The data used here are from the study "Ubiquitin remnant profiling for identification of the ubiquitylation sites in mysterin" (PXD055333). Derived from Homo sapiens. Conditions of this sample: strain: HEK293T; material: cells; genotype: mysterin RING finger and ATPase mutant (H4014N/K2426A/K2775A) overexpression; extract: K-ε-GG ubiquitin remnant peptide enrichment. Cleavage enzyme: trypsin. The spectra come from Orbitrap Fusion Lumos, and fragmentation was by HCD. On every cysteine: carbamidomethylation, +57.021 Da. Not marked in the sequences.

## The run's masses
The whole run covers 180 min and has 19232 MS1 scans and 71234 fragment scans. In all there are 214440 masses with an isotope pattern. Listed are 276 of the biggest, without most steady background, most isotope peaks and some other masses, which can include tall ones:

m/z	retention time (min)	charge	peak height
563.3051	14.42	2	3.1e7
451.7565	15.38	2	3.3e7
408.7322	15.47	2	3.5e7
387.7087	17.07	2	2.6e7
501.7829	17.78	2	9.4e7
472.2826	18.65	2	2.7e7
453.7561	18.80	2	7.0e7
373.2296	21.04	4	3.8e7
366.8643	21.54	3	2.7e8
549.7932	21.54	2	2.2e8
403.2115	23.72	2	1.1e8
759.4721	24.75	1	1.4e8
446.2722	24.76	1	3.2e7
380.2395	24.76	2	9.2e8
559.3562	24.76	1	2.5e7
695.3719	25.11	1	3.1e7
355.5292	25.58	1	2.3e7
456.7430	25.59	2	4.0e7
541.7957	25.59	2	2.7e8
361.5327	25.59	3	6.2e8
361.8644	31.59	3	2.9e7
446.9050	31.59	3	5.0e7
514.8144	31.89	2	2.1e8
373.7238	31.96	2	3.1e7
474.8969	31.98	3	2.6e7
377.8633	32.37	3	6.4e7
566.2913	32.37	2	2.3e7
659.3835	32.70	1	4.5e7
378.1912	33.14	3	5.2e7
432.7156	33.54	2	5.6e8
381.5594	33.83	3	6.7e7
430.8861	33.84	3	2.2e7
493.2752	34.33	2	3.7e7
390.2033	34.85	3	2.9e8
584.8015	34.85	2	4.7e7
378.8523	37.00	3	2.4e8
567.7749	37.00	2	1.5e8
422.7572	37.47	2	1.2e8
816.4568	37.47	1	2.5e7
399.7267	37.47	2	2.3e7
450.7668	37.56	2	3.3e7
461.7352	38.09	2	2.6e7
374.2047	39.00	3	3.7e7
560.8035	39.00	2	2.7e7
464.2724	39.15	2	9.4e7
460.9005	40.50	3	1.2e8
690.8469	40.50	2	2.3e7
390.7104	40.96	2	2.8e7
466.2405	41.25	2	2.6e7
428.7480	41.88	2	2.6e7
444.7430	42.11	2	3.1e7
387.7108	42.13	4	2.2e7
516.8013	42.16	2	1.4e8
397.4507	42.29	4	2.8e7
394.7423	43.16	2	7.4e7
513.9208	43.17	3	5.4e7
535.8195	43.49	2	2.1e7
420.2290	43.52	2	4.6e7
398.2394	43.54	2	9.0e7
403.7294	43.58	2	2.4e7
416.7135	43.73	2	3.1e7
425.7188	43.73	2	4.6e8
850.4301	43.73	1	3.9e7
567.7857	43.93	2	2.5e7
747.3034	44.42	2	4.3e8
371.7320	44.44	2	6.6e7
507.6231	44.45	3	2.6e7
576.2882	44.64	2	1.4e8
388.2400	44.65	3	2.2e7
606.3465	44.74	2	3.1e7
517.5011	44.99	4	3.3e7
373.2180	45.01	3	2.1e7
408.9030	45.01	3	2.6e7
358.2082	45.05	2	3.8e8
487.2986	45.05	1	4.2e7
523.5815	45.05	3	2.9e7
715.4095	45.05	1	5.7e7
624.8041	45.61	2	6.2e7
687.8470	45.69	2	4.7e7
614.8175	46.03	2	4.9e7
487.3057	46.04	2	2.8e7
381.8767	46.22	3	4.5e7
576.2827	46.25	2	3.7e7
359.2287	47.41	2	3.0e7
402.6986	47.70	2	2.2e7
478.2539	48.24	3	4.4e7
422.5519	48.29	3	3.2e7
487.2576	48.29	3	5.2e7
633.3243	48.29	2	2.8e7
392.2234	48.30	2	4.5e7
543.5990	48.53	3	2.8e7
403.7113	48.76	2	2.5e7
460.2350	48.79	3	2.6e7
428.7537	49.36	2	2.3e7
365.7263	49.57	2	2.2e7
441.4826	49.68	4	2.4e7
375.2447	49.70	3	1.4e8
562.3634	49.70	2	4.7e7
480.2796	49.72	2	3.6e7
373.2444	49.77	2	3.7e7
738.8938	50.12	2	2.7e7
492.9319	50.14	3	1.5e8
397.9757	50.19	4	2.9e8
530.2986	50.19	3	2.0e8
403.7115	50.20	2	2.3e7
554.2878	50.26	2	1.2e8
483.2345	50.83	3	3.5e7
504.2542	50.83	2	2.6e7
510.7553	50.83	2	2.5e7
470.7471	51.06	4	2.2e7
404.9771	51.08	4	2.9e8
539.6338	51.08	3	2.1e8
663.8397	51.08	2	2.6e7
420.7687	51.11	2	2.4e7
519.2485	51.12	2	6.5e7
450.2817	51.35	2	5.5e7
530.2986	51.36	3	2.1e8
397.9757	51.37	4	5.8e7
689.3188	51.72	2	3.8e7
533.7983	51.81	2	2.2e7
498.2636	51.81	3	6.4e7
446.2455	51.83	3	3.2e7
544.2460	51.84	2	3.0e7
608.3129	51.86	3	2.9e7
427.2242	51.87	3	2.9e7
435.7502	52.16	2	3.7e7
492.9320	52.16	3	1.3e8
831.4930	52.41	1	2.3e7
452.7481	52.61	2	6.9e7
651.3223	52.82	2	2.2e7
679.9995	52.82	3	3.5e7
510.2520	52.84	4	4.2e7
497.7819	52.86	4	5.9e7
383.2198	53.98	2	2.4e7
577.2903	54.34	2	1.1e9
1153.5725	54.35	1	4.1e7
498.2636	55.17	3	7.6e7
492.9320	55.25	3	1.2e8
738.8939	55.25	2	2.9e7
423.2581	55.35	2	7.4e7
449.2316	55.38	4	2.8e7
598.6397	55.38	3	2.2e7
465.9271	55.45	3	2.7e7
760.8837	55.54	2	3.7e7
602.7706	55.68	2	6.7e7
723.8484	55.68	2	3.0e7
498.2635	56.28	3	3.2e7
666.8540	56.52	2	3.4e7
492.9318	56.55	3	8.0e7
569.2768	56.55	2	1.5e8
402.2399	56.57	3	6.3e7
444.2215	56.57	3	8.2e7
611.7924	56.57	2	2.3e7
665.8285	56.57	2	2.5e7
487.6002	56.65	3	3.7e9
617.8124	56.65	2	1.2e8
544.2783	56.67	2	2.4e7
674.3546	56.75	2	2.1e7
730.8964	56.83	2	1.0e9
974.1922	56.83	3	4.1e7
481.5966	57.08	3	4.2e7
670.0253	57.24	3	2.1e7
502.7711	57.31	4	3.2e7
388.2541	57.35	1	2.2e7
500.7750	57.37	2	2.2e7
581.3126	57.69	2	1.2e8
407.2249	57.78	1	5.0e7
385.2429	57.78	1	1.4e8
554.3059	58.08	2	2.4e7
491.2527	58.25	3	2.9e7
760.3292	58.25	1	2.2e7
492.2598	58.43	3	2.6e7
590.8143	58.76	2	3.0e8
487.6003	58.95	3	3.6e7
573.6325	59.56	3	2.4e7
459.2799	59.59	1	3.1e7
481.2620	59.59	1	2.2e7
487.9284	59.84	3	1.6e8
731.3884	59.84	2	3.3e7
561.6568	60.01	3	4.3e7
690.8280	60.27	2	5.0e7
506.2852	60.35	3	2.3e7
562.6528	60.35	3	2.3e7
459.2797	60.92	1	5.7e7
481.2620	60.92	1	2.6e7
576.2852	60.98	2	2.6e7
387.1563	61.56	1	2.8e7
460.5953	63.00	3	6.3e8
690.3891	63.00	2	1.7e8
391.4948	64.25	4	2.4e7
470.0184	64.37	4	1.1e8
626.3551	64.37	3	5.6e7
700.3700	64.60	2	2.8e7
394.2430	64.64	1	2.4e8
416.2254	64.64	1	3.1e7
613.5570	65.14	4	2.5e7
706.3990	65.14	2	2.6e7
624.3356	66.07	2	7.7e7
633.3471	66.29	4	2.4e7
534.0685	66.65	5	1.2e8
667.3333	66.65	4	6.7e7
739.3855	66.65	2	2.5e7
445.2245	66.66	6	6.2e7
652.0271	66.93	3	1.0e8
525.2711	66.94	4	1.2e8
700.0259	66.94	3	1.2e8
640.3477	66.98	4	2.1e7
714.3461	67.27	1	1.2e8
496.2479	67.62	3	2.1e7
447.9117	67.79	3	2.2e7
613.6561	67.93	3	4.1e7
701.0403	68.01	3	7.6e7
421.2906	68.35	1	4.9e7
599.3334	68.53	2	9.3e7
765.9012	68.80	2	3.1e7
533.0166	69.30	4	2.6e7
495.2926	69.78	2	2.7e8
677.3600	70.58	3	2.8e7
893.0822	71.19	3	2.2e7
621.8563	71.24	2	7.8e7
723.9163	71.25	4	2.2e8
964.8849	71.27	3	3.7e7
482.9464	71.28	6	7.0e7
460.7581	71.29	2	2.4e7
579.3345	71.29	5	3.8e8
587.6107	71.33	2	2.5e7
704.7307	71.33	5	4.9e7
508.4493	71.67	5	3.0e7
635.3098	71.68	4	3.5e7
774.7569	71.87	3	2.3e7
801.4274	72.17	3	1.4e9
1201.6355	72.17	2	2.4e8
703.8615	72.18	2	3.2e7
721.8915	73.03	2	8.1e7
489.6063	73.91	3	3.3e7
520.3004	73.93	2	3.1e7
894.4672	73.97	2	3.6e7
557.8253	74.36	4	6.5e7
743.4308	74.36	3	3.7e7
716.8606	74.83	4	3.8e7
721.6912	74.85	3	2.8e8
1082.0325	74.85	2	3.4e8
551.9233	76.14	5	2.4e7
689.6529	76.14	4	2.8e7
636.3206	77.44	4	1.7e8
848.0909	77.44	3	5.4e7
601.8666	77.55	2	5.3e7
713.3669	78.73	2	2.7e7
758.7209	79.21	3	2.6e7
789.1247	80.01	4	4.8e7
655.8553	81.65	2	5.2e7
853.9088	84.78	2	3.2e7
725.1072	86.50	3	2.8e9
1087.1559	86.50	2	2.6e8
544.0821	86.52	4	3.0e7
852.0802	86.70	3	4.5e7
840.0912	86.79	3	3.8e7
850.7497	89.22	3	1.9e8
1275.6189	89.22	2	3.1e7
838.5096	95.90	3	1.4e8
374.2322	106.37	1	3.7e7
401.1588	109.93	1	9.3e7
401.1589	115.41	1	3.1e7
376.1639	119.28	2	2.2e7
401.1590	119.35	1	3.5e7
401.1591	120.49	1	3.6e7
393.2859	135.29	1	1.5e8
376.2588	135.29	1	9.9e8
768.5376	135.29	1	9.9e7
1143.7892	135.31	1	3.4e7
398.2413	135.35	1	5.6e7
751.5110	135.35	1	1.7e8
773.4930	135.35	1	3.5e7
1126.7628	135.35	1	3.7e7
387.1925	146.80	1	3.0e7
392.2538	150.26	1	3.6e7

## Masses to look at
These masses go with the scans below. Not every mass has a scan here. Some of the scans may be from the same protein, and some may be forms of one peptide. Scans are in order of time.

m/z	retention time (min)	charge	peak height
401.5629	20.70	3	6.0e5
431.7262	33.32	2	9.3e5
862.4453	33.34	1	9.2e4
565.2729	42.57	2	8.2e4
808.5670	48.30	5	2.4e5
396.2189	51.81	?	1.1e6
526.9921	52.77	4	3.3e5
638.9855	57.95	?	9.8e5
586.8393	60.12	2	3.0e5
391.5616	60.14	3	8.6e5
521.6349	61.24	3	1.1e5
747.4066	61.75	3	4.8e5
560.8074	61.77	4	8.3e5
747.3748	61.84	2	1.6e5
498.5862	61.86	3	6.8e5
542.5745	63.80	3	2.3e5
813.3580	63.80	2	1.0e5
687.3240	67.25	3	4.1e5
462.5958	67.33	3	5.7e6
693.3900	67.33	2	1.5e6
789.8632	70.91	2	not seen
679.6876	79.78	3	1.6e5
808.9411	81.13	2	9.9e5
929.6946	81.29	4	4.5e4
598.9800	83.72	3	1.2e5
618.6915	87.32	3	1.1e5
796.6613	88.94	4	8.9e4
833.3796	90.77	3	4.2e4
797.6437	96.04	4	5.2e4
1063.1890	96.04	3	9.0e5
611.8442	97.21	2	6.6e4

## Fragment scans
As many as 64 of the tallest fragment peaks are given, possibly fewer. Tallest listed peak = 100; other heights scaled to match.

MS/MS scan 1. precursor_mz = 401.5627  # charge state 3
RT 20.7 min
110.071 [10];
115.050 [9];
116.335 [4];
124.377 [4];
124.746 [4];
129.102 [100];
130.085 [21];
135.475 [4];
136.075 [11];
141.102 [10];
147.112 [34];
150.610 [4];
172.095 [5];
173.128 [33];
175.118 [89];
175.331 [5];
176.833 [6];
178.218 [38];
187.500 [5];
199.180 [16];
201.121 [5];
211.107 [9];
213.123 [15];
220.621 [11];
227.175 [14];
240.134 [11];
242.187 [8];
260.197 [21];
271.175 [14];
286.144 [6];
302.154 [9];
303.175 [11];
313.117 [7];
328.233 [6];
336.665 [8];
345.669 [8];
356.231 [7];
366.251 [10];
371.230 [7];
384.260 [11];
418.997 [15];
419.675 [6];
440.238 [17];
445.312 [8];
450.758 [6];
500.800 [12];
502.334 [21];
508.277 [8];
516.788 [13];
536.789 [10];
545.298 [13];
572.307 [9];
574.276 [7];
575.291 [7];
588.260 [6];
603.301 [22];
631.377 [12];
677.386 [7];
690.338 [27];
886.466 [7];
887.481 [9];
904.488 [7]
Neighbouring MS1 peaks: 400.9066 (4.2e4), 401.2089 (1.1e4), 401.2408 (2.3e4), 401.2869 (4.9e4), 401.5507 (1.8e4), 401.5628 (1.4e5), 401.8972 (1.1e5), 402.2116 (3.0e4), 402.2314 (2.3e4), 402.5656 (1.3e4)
Peak assignments: -
Best hit: no confident match

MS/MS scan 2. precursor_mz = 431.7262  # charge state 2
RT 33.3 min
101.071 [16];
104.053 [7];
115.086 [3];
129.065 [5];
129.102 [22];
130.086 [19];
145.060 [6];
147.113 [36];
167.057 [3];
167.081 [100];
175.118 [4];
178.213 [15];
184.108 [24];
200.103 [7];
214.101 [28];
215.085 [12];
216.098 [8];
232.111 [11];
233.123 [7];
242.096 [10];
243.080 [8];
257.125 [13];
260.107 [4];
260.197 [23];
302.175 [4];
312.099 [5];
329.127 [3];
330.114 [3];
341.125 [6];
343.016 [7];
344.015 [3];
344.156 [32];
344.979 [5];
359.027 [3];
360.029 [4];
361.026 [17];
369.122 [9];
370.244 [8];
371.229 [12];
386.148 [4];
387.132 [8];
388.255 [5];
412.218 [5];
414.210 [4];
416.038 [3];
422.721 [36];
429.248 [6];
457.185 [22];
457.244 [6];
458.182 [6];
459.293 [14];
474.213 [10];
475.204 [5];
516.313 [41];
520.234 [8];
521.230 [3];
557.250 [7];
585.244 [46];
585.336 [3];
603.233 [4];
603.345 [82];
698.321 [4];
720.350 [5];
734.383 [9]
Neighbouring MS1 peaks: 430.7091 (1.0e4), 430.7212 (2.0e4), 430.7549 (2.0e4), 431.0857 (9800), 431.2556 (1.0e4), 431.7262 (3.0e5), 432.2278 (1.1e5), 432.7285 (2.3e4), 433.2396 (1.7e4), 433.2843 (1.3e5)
Peak assignments:
y(1) 147.113
y(2) 260.197
y(3) 388.255
y(4) 459.293
y(5) 516.313
y(6) 603.345
y(6)^2 302.175
y(7) 734.383
b(2) 260.107
y(1)-H2O 129.102
y(1)-NH3 130.086
y(3)-H2O 370.244
y(3)-NH3 371.229
y(6)-H2O 585.336
b(2)-H2O 242.096
b(2)-NH3 243.080
b(3)-H2O 329.127
b(3)-NH3 330.114
b(4)-H2O 386.148
b(4)-NH3 387.132
b(5)-H2O 457.185
b(6)-H2O 585.244
b(7)-H2O 698.321
a(1) 101.071
a(2) 232.111
precursor-H2O^2 422.721
GA internal 129.065
SG internal 145.060
AQ internal 200.103
SGA internal 216.098
GAQ internal 257.125
SGAQ internal 344.156
immonium M 104.053
Best hit: QMSGAQIK
Probability: 0.99

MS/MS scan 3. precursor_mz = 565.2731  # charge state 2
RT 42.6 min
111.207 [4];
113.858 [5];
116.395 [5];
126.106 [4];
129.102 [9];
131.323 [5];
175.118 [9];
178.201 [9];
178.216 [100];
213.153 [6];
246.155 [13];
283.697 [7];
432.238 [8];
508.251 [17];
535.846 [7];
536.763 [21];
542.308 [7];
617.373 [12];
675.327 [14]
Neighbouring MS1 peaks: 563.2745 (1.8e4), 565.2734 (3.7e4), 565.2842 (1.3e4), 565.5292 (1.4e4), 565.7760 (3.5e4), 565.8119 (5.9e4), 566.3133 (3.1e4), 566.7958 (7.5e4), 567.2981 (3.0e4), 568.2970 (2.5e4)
Peak assignments:
y(1) 175.118
y(2) 246.155
y(3) 432.238
y(5) 675.327
Best hit: [Gln->pyro-Glu]-QTK[GG]DQWAR
Probability: 0.99

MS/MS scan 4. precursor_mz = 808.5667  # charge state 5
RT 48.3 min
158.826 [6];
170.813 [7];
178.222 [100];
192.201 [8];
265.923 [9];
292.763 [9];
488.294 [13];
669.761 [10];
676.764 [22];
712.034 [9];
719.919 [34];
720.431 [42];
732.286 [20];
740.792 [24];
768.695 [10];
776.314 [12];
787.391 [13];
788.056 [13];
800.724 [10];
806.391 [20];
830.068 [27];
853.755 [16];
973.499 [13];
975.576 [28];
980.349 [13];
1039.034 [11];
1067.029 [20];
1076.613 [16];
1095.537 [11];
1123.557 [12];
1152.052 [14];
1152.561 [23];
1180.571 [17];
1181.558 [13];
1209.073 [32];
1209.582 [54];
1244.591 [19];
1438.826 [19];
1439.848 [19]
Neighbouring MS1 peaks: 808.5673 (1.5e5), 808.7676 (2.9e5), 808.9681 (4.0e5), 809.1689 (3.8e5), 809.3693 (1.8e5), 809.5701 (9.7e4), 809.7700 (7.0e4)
Peak assignments: -
Best hit: no peptide assigned

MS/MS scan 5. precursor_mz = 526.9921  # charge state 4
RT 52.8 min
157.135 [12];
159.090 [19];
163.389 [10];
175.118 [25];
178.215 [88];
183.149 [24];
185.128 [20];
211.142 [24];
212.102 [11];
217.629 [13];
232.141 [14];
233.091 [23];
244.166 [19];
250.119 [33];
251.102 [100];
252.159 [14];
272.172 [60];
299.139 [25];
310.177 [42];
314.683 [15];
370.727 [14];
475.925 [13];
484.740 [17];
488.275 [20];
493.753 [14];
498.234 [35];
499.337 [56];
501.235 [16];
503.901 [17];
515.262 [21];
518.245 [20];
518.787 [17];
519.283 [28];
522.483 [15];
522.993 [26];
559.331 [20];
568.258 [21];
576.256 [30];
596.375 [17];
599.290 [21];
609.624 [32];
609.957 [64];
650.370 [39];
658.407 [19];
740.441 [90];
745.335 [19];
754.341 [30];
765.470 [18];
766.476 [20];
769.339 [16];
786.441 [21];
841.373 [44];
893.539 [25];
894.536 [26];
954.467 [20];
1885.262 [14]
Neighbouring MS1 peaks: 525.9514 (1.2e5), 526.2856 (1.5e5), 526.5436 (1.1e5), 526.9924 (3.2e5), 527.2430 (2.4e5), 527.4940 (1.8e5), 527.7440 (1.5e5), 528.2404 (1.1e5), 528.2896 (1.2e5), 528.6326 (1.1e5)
Peak assignments:
y(2) 310.177
y(4) 568.258
y(5) 754.341
y(6) 841.373
y(7) 954.467
y(9)^2 599.290
y(14)^3 609.624
y(15)^4 498.234
b(9)^2 576.256
b(12)^2 769.339
a(2) 251.102
precursor-H2O^4 522.483
immonium W 159.090
y(14)^3 M+1 609.957
Best hit: DYDRDKDDKISWEEYK
Probability: 0.90

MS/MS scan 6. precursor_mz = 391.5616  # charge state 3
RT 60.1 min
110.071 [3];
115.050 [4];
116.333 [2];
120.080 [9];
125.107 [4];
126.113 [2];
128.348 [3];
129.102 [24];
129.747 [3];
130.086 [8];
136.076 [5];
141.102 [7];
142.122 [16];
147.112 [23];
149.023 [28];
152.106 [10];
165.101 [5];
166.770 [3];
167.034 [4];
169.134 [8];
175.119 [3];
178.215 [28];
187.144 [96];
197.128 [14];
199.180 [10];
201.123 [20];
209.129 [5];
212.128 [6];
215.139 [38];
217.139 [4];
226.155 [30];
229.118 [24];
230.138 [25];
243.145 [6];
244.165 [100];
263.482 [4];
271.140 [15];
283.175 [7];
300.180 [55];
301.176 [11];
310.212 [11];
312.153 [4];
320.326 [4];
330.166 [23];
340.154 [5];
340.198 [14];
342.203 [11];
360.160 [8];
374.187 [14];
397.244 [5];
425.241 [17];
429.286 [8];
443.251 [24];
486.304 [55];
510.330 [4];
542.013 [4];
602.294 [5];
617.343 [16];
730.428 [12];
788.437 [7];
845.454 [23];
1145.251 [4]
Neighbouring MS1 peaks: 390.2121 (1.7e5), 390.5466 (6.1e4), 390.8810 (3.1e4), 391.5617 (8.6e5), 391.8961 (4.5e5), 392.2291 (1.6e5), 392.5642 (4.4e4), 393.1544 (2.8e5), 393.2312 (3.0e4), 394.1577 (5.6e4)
Peak assignments:
y(1) 147.112
y(2) 244.165
y(3) 486.304
y(4) 617.343
y(5) 730.428
y(6) 845.454
b(2) 215.139
b(4) 443.251
y(1)-H2O 129.102
y(1)-NH3 130.086
y(2)-H2O 226.155
b(2)-H2O 197.128
b(3)-H2O 310.212
b(4)-H2O 425.241
a(2) 187.144
LD-CO internal 201.123
LD internal 229.118
TLD-H2O internal 312.153
TLD internal 330.166
K[GG]P internal 340.198
LDL internal 342.203
DLM internal 360.160
MK[GG] internal 374.187
DLMK[GG] internal 602.294
Best hit: LTLDLMK[GG]PK
Probability: 0.99

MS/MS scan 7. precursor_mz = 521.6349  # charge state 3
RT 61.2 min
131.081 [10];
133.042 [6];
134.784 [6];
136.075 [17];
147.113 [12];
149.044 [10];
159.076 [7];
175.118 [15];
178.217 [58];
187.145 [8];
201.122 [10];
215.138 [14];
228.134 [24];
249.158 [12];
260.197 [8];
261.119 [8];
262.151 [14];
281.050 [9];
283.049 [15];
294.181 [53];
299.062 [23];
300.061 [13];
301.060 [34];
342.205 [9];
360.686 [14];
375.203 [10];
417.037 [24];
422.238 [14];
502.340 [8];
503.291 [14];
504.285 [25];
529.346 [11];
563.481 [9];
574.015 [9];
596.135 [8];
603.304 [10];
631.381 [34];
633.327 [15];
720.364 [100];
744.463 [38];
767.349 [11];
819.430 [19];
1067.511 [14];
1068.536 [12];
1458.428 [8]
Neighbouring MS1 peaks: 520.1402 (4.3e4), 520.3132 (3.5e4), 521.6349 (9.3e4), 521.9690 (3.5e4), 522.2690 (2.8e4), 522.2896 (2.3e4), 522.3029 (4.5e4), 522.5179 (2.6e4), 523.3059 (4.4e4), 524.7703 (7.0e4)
Peak assignments:
y(1) 175.118
y(2) 262.151
y(3) 504.285
y(4) 633.327
y(5) 720.364
y(5)^2 360.686
y(6) 819.430
b(4) 502.340
b(5) 631.381
b(6) 744.463
Best hit: KLFLEIVSEK[GG]SR
Probability: 0.99

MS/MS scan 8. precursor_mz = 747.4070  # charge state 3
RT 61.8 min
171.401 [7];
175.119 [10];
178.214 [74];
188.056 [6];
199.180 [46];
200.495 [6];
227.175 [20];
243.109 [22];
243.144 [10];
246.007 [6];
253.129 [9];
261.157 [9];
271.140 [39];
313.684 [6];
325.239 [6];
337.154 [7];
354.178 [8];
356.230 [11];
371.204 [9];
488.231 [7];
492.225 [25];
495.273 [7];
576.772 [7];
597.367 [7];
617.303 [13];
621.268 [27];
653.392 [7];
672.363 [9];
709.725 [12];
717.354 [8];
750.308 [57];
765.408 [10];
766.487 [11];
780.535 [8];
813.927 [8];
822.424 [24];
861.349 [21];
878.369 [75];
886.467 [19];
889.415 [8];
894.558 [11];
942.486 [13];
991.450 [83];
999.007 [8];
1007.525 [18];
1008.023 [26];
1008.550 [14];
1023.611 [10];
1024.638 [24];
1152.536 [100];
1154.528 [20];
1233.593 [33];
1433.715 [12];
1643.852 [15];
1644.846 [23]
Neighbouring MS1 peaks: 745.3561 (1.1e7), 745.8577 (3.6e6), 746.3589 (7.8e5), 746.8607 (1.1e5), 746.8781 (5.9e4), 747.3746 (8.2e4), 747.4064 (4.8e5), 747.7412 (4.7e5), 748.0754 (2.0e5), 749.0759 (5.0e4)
Peak assignments:
y(1) 175.119
y(4) 492.225
y(5) 621.268
y(6) 750.308
y(7) 878.369
y(8) 991.450
y(9) 1233.593
y(9)^2 617.303
y(11) 1433.715
y(11)^2 717.354
y(13) 1643.852
y(13)^2 822.424
y(14)^2 886.467
y(16)^2 1007.525
b(2) 227.175
b(5) 597.367
b(8) 894.558
y(7)-NH3 861.349
y(13)-NH3^2 813.927
y(16)-NH3^2 999.007
a(2) 199.180
NQ internal 243.109
LK[GG] internal 356.230
NQK internal 371.204
PLSLK[GG]L internal 766.487
y(16)^2 M+1 1008.023
y(13) M+1 1644.846
Best hit: LLNQKPLSLK[GG]LQEEGMER
Probability: 0.99

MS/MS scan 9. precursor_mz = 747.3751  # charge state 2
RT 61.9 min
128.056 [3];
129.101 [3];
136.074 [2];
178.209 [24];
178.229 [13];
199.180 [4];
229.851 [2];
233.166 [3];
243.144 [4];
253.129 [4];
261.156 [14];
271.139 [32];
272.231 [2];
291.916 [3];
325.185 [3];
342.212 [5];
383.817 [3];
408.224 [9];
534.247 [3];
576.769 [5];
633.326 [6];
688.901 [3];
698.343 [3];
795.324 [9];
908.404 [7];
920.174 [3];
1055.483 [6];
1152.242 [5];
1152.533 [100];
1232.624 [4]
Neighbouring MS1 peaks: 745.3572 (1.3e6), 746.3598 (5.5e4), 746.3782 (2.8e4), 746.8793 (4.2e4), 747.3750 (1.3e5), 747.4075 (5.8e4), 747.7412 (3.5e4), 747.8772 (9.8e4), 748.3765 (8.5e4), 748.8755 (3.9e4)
Peak assignments:
y(4) 534.247
y(6) 795.324
y(7) 908.404
y(8) 1055.483
y(9) 1152.533
y(9)^2 576.769
b(2) 342.212
b(2)-NH3 325.185
FI-CO internal 233.166
FI internal 261.156
Best hit: VK[GG]PFICTMPMR
Probability: 0.99

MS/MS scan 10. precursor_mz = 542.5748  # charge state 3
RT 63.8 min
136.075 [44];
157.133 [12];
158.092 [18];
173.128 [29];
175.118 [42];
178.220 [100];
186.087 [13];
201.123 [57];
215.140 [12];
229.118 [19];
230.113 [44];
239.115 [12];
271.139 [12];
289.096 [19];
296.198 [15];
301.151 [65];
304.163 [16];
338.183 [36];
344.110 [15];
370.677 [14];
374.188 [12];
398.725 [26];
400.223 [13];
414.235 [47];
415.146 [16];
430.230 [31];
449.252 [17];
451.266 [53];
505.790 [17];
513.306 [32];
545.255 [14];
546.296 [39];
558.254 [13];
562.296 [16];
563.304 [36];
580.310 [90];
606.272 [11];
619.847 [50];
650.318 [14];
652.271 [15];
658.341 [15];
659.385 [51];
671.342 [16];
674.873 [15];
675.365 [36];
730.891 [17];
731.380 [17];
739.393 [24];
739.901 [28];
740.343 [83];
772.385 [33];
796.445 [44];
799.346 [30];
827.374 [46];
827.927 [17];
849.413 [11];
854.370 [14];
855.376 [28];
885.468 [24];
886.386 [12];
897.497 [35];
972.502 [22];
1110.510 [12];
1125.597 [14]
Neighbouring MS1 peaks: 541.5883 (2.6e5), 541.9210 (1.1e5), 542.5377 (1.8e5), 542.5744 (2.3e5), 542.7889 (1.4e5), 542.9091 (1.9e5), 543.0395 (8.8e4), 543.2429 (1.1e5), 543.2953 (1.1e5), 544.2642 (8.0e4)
Peak assignments:
y(1) 175.118
y(2) 338.183
y(3) 451.266
y(4) 580.310
y(5) 740.343
y(5)^2 370.677
y(6) 827.374
b(2) 374.188
b(4) 652.271
b(5) 799.346
b(6) 886.386
y(1)-NH3 158.092
y(4)-H2O 562.296
immonium Y 136.075
Best hit: MK[GG]YDFSCELYR
Probability: 0.99

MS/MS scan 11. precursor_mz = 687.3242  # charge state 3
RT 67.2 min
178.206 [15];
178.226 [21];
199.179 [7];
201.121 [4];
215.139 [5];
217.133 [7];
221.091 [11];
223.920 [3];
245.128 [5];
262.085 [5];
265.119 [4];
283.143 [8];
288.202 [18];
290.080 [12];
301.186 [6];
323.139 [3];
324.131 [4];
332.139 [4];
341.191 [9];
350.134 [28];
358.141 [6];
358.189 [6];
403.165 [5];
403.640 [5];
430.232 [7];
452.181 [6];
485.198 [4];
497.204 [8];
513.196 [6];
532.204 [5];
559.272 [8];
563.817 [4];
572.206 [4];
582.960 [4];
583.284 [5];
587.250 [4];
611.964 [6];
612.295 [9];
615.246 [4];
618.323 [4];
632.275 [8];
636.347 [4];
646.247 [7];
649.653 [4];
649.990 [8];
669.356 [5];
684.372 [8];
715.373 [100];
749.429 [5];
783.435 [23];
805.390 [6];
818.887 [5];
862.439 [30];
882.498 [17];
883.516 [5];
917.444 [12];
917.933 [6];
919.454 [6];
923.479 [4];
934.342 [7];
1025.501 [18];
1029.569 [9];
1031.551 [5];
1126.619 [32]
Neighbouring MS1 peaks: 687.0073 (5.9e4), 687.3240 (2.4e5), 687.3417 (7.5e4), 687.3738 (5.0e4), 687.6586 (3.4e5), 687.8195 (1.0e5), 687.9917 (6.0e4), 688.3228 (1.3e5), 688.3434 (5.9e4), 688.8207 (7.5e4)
Peak assignments:
y(3) 341.191
y(6) 684.372
y(7) 783.435
y(8) 882.498
y(9) 1029.569
y(10) 1126.619
y(10)^2 563.817
b(2) 290.080
b(3) 403.165
b(4) 532.204
b(5) 646.247
b(7) 934.342
a(2) 262.085
Best hit: CELENCQPFVVETLHGK
Probability: 0.99
Looks chimeric with: YGEYFPGTGDLR, charge 2, m/z 687.82; its peaks: b(2) 221.091, y(2) 288.202, b(3) 350.134, b(4) 513.196, y(6) 618.323, y(7) 715.373, y(8) 862.439, y(9) 1025.501

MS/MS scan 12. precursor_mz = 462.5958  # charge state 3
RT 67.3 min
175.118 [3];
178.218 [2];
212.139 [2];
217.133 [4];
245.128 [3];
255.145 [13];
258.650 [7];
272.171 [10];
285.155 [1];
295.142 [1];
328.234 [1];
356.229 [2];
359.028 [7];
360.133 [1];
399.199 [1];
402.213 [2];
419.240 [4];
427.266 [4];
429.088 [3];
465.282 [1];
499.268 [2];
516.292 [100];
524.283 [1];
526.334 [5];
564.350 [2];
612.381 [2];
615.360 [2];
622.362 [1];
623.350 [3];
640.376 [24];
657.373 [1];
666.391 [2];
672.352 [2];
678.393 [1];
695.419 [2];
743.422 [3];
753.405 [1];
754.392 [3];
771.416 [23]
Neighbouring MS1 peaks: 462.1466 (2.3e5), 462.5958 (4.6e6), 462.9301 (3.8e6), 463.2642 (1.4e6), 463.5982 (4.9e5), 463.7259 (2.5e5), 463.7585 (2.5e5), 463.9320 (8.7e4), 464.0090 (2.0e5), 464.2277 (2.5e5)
Peak assignments:
y(1) 175.118
y(2) 272.171
y(3) 419.240
y(4) 516.292
y(4)^2 258.650
y(5) 615.360
b(2) 356.229
b(3) 427.266
b(4) 526.334
b(5) 640.376
b(6) 771.416
y(2)-NH3 255.145
y(3)-NH3 402.213
y(4)-NH3 499.268
b(5)-H2O 622.362
b(5)-NH3 623.350
b(6)-H2O 753.405
b(6)-NH3 754.392
a(2) 328.234
a(5) 612.381
a(6) 743.422
PF-CO internal 217.133
PF internal 245.128
AVN internal 285.155
Best hit: K[GG]LAVNMVPFPR
Probability: 0.99

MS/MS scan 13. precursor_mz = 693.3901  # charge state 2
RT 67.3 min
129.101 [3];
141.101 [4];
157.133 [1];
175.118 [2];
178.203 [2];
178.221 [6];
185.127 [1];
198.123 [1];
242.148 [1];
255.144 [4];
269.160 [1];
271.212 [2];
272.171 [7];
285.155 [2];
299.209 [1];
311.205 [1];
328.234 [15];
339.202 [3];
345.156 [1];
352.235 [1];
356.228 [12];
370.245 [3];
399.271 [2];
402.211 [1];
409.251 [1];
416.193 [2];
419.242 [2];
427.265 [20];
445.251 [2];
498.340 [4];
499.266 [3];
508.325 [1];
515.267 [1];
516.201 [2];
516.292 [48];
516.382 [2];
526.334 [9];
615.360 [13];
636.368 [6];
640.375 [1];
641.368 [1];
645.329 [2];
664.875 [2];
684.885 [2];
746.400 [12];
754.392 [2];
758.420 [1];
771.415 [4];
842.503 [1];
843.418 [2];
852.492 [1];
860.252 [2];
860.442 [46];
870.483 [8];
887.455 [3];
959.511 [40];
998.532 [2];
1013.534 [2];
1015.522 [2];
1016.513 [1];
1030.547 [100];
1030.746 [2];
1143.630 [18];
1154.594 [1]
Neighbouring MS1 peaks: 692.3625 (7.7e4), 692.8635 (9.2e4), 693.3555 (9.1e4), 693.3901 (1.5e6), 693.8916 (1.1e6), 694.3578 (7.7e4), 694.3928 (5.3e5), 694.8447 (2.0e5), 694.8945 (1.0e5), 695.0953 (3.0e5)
The same neutral mass as scan 12, in a different charge state and at about the same time. Shared peaks include scan 12's b(4), b(5), b(6), y(1), y(2), y(3), y(4) and y(5).
Peak assignments:
y(1) 175.118
y(2) 272.171
y(3) 419.242
y(4) 516.292
y(5) 615.360
y(6) 746.400
y(7) 860.442
y(8) 959.511
y(9) 1030.547
y(10) 1143.630
b(2) 356.228
b(3) 427.265
b(4) 526.334
b(5) 640.375
b(6) 771.415
b(7) 870.483
y(2)-NH3 255.144
y(3)-NH3 402.211
y(4)-NH3 499.266
y(7)-NH3 843.418
b(2)-NH3 339.202
b(3)-H2O 409.251
b(4)-H2O 508.325
b(6)-NH3 754.392
a(2) 328.234
a(3) 399.271
a(4) 498.340
LA-CO internal 157.133
LA internal 185.127
AVN internal 285.155
VNM internal 345.156
AVNM internal 416.193
Best hit: K[GG]LAVNMVPFPR
Probability: 0.99

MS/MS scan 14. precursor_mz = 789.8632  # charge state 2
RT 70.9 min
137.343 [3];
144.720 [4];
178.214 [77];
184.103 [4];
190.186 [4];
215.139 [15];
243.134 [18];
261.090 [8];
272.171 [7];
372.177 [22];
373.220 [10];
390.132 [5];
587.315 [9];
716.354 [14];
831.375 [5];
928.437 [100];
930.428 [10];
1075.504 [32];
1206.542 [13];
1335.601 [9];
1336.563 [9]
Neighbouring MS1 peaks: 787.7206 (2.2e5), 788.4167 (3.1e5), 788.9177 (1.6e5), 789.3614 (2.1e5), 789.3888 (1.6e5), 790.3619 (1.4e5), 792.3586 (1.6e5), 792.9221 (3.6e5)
Peak assignments: -
Best hit: no confident match

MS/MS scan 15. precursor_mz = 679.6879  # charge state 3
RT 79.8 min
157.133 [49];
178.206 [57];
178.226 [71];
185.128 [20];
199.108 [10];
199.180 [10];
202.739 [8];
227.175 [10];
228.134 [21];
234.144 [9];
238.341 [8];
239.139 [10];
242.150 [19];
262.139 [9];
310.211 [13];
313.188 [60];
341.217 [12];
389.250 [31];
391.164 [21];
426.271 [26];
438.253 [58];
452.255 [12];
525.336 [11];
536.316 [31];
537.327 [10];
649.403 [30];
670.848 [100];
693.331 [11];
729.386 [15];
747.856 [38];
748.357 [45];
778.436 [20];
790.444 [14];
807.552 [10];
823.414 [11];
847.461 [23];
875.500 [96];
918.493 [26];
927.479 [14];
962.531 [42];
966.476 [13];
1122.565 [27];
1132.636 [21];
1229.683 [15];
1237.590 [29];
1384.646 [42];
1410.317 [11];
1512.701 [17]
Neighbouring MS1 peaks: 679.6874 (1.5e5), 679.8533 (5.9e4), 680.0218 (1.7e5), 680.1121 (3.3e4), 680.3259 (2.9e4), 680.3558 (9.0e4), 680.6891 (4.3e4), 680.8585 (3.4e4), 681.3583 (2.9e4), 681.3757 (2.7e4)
Peak assignments:
y(2) 389.250
y(3) 536.316
y(4) 649.403
y(5) 778.436
y(6) 875.500
y(6)^2 438.253
y(7) 962.531
y(8) 1122.565
y(9) 1237.590
y(10) 1384.646
y(11) 1512.701
b(2) 185.128
b(3) 313.188
b(4) 426.271
b(5) 525.336
y(11)-H2O^2 747.856
y(11)-NH3^2 748.357
a(2) 157.133
VQ internal 228.134
LQ internal 242.150
QLV internal 341.217
QFD internal 391.164
Best hit: ALQLVQFDCSPELFK[GG]K
Probability: 0.98

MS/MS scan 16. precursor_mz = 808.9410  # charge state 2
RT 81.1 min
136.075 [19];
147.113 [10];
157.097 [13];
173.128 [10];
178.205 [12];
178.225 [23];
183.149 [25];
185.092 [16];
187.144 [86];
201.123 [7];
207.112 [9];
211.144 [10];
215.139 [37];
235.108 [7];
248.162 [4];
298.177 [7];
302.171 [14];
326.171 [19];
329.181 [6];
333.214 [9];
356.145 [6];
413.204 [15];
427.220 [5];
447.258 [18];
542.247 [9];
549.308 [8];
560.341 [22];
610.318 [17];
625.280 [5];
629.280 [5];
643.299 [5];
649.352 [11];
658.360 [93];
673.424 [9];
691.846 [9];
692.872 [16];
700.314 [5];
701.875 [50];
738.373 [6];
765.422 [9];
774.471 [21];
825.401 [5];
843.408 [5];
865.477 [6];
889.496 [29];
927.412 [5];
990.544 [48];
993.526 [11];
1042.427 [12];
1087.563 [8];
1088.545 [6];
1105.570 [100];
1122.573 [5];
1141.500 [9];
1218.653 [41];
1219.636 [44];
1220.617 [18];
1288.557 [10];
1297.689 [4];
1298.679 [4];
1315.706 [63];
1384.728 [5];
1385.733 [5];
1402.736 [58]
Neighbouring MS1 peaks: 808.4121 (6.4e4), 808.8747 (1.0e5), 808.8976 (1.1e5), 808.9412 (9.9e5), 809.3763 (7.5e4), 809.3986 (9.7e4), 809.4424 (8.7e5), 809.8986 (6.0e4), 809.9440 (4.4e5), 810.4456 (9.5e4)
Peak assignments: -
Best hit: unknown

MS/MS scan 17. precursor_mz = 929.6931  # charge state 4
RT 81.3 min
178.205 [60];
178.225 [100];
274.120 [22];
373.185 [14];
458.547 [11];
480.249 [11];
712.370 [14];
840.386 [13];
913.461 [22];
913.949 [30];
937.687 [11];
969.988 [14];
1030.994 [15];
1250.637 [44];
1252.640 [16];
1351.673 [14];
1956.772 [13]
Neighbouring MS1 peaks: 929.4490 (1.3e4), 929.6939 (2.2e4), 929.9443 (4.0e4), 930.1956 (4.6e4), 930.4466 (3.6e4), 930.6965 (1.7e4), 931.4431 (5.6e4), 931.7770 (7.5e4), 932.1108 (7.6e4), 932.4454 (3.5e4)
Peak assignments:
y(6) 712.370
y(11) 1250.637
y(12) 1351.673
y(16)^2 913.461
y(17)^2 969.988
b(2) 274.120
b(3) 373.185
Best hit: SWVNQMESQTGEASK[GG]LPYDVTPEQALAHEEVK
Probability: 0.60
Close rivals: something unlisted (0.40)

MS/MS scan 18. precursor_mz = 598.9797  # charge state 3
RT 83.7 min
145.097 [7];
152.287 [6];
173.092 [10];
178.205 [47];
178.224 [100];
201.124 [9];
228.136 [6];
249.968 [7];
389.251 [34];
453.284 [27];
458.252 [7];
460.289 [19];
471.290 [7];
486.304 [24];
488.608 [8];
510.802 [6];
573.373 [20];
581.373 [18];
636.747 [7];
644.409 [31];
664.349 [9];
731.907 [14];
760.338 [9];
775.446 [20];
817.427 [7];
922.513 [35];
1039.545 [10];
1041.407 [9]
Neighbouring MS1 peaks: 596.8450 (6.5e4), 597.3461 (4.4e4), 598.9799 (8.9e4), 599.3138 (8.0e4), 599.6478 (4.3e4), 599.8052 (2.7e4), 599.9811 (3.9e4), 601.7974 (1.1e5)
Peak assignments:
y(2) 389.251
y(3) 460.289
y(4) 573.373
y(5) 644.409
y(6) 775.446
y(7) 922.513
b(2) 173.092
a(2) 145.097
Best hit: TAMNVNEIFMAIAK[GG]K
Probability: 0.95
Close rivals: TAMNVNEIFMAIAKK[GG] (0.05)
The peaks do not settle the modification site.

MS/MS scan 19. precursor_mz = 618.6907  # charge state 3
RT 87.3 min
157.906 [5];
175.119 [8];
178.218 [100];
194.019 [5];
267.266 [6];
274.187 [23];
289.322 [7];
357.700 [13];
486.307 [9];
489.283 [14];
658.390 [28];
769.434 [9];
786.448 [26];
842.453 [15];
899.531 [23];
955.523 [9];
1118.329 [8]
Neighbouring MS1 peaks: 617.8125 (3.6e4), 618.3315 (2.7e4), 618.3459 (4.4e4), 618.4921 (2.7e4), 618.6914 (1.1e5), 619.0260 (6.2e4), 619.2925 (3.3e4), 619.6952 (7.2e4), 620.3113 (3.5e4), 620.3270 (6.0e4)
Peak assignments:
y(1) 175.119
y(2) 274.187
y(6) 658.390
y(7) 786.448
y(8) 899.531
b(3) 489.283
b(5)^2 357.700
b(6) 842.453
Best hit: FK[GG]VPQQILQGLVDVR
Probability: 0.99

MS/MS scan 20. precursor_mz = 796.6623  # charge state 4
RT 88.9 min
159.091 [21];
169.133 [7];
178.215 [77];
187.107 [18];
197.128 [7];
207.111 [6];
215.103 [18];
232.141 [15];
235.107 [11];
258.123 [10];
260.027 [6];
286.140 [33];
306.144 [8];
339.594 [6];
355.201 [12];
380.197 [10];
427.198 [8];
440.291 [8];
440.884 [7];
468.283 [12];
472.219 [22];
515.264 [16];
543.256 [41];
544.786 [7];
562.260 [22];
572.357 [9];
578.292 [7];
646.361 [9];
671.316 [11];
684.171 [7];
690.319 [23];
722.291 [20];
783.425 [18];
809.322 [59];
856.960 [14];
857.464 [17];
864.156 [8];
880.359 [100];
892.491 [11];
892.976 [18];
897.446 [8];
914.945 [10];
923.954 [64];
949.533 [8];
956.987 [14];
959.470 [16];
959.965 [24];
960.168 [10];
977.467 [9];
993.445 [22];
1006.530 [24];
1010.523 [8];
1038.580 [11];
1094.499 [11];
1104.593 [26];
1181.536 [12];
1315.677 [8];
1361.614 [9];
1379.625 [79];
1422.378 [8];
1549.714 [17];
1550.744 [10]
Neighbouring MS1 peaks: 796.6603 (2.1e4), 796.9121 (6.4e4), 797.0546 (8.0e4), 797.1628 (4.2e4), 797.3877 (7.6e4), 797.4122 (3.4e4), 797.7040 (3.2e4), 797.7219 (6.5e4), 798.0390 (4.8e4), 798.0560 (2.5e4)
Peak assignments:
y(5) 572.357
y(13)^2 783.425
y(14)^2 856.960
y(15)^2 892.491
y(16)^2 956.987
y(17)^2 1006.530
y(19)^2 1104.593
y(22)^3 857.464
y(26)^3 960.168
b(2) 235.107
b(3) 306.144
a(2) 207.111
Best hit: AYAPGGPAYQPVVEAFGTDILHK[GG]DGIINR
Probability: 0.90
Looks chimeric with: DVAWAPSIGLPTSTIASCSQDGR, charge 3, m/z 797.05; its peaks: b(2) 215.103, y(2) 232.141, b(3) 286.140, b(4) 472.219, b(5) 543.256, y(5) 562.260, y(6) 722.291, y(7) 809.322, y(8) 880.359, b(9) 897.446, y(9) 993.445, y(13) 1379.625

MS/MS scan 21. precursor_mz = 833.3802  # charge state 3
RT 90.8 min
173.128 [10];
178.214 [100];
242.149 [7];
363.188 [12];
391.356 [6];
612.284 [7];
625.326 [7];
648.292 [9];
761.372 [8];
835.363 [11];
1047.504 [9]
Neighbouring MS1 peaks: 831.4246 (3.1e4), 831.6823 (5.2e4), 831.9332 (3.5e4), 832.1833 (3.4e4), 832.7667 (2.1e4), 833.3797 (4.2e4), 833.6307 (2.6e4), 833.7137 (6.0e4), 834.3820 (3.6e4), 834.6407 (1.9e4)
Peak assignments:
y(3) 363.188
y(7) 835.363
b(10) 1047.504
a(2) 173.128
Best hit: SLTFVQAGQDLEENMDEDISEK
Probability: 0.60
Close rivals: something unlisted (0.40)

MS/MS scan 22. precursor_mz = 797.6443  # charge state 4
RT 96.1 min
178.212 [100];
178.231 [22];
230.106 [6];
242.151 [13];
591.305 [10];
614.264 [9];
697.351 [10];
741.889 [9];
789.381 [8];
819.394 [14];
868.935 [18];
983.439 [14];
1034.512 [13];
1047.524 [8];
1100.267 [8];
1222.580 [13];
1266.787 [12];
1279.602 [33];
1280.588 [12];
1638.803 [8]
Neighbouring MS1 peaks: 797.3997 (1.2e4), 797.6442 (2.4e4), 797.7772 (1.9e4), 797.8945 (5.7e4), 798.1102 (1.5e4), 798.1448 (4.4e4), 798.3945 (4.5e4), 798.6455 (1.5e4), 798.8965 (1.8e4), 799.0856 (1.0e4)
Peak assignments:
y(8) 1034.512
y(10) 1222.580
y(11) 1279.602
y(15)^2 819.394
y(16)^2 868.935
b(2) 242.151
b(8) 983.439
Best hit: QLYPSCSFIQNLVSASLGSTSK[GG]NTSPMR
Probability: 0.90

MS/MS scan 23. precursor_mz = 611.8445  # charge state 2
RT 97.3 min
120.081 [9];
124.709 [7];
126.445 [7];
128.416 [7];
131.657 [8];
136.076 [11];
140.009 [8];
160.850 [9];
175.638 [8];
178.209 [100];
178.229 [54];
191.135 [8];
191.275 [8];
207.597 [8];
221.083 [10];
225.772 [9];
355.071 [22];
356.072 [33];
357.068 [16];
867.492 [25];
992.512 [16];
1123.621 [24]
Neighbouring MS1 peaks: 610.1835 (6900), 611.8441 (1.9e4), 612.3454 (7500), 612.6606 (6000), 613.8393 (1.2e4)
Peak assignments: -
Best hit: no confident match

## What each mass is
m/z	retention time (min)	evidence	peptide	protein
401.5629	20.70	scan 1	not assigned	-
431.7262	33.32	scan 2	QMSGAQIK	PCBP1 (or a close relative)
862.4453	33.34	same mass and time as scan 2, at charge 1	QMSGAQIK	PCBP1 (or a close relative)
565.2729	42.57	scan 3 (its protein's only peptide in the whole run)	[Gln->pyro-Glu]-QTK[GG]DQWAR	UNC50 (rests on one peptide)
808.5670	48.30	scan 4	not assigned	-
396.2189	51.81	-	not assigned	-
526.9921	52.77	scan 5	DYDRDKDDKISWEEYK	RCN1
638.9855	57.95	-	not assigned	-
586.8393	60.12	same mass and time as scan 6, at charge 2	LTLDLMK[GG]PK	ANKRD13A
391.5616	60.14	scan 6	LTLDLMK[GG]PK	ANKRD13A
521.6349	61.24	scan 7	KLFLEIVSEK[GG]SR	ABHD6
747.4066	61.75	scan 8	LLNQKPLSLK[GG]LQEEGMER	LRSAM1
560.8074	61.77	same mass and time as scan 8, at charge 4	LLNQKPLSLK[GG]LQEEGMER	LRSAM1
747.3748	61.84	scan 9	VK[GG]PFICTMPMR	CFAP20
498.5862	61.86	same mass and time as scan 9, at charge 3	VK[GG]PFICTMPMR	CFAP20
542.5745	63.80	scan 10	MK[GG]YDFSCELYR	BIRC2
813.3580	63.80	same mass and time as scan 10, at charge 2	MK[GG]YDFSCELYR	BIRC2
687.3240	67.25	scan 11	CELENCQPFVVETLHGK	PPAT
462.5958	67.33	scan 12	K[GG]LAVNMVPFPR	TUBB (or a close relative)
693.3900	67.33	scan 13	K[GG]LAVNMVPFPR	TUBB (or a close relative)
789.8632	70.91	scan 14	not assigned	-
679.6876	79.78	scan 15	ALQLVQFDCSPELFK[GG]K	PIAS4
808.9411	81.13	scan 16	not assigned	-
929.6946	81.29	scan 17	SWVNQMESQTGEASK[GG]LPYDVTPEQALAHEEVK (uncertain)	IQGAP1, if the peptide is right
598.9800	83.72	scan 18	TAMNVNEIFMAIAK[GG]K (site uncertain)	RAB5C
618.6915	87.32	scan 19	FK[GG]VPQQILQGLVDVR	ABHD6
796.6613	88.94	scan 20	AYAPGGPAYQPVVEAFGTDILHK[GG]DGIINR	COASY
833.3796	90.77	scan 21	SLTFVQAGQDLEENMDEDISEK (uncertain)	NUDCD1, if the peptide is right
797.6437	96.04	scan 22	QLYPSCSFIQNLVSASLGSTSK[GG]NTSPMR	BIRC2
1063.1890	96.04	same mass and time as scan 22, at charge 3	QLYPSCSFIQNLVSASLGSTSK[GG]NTSPMR	BIRC2
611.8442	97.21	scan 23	not assigned	-

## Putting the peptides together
- Scans 7 and 19: 2 peptides of Monoacylglycerol lipase ABHD6 (ABHD6, Q9BV23). These scans cover residues 222-236 and 245-256 of its 337 residues.
- Scans 10 and 22: 2 peptides of Baculoviral IAP repeat-containing protein 2 (BIRC2, Q13490). These scans cover residues 39-49 and 105-132 of its 618 residues.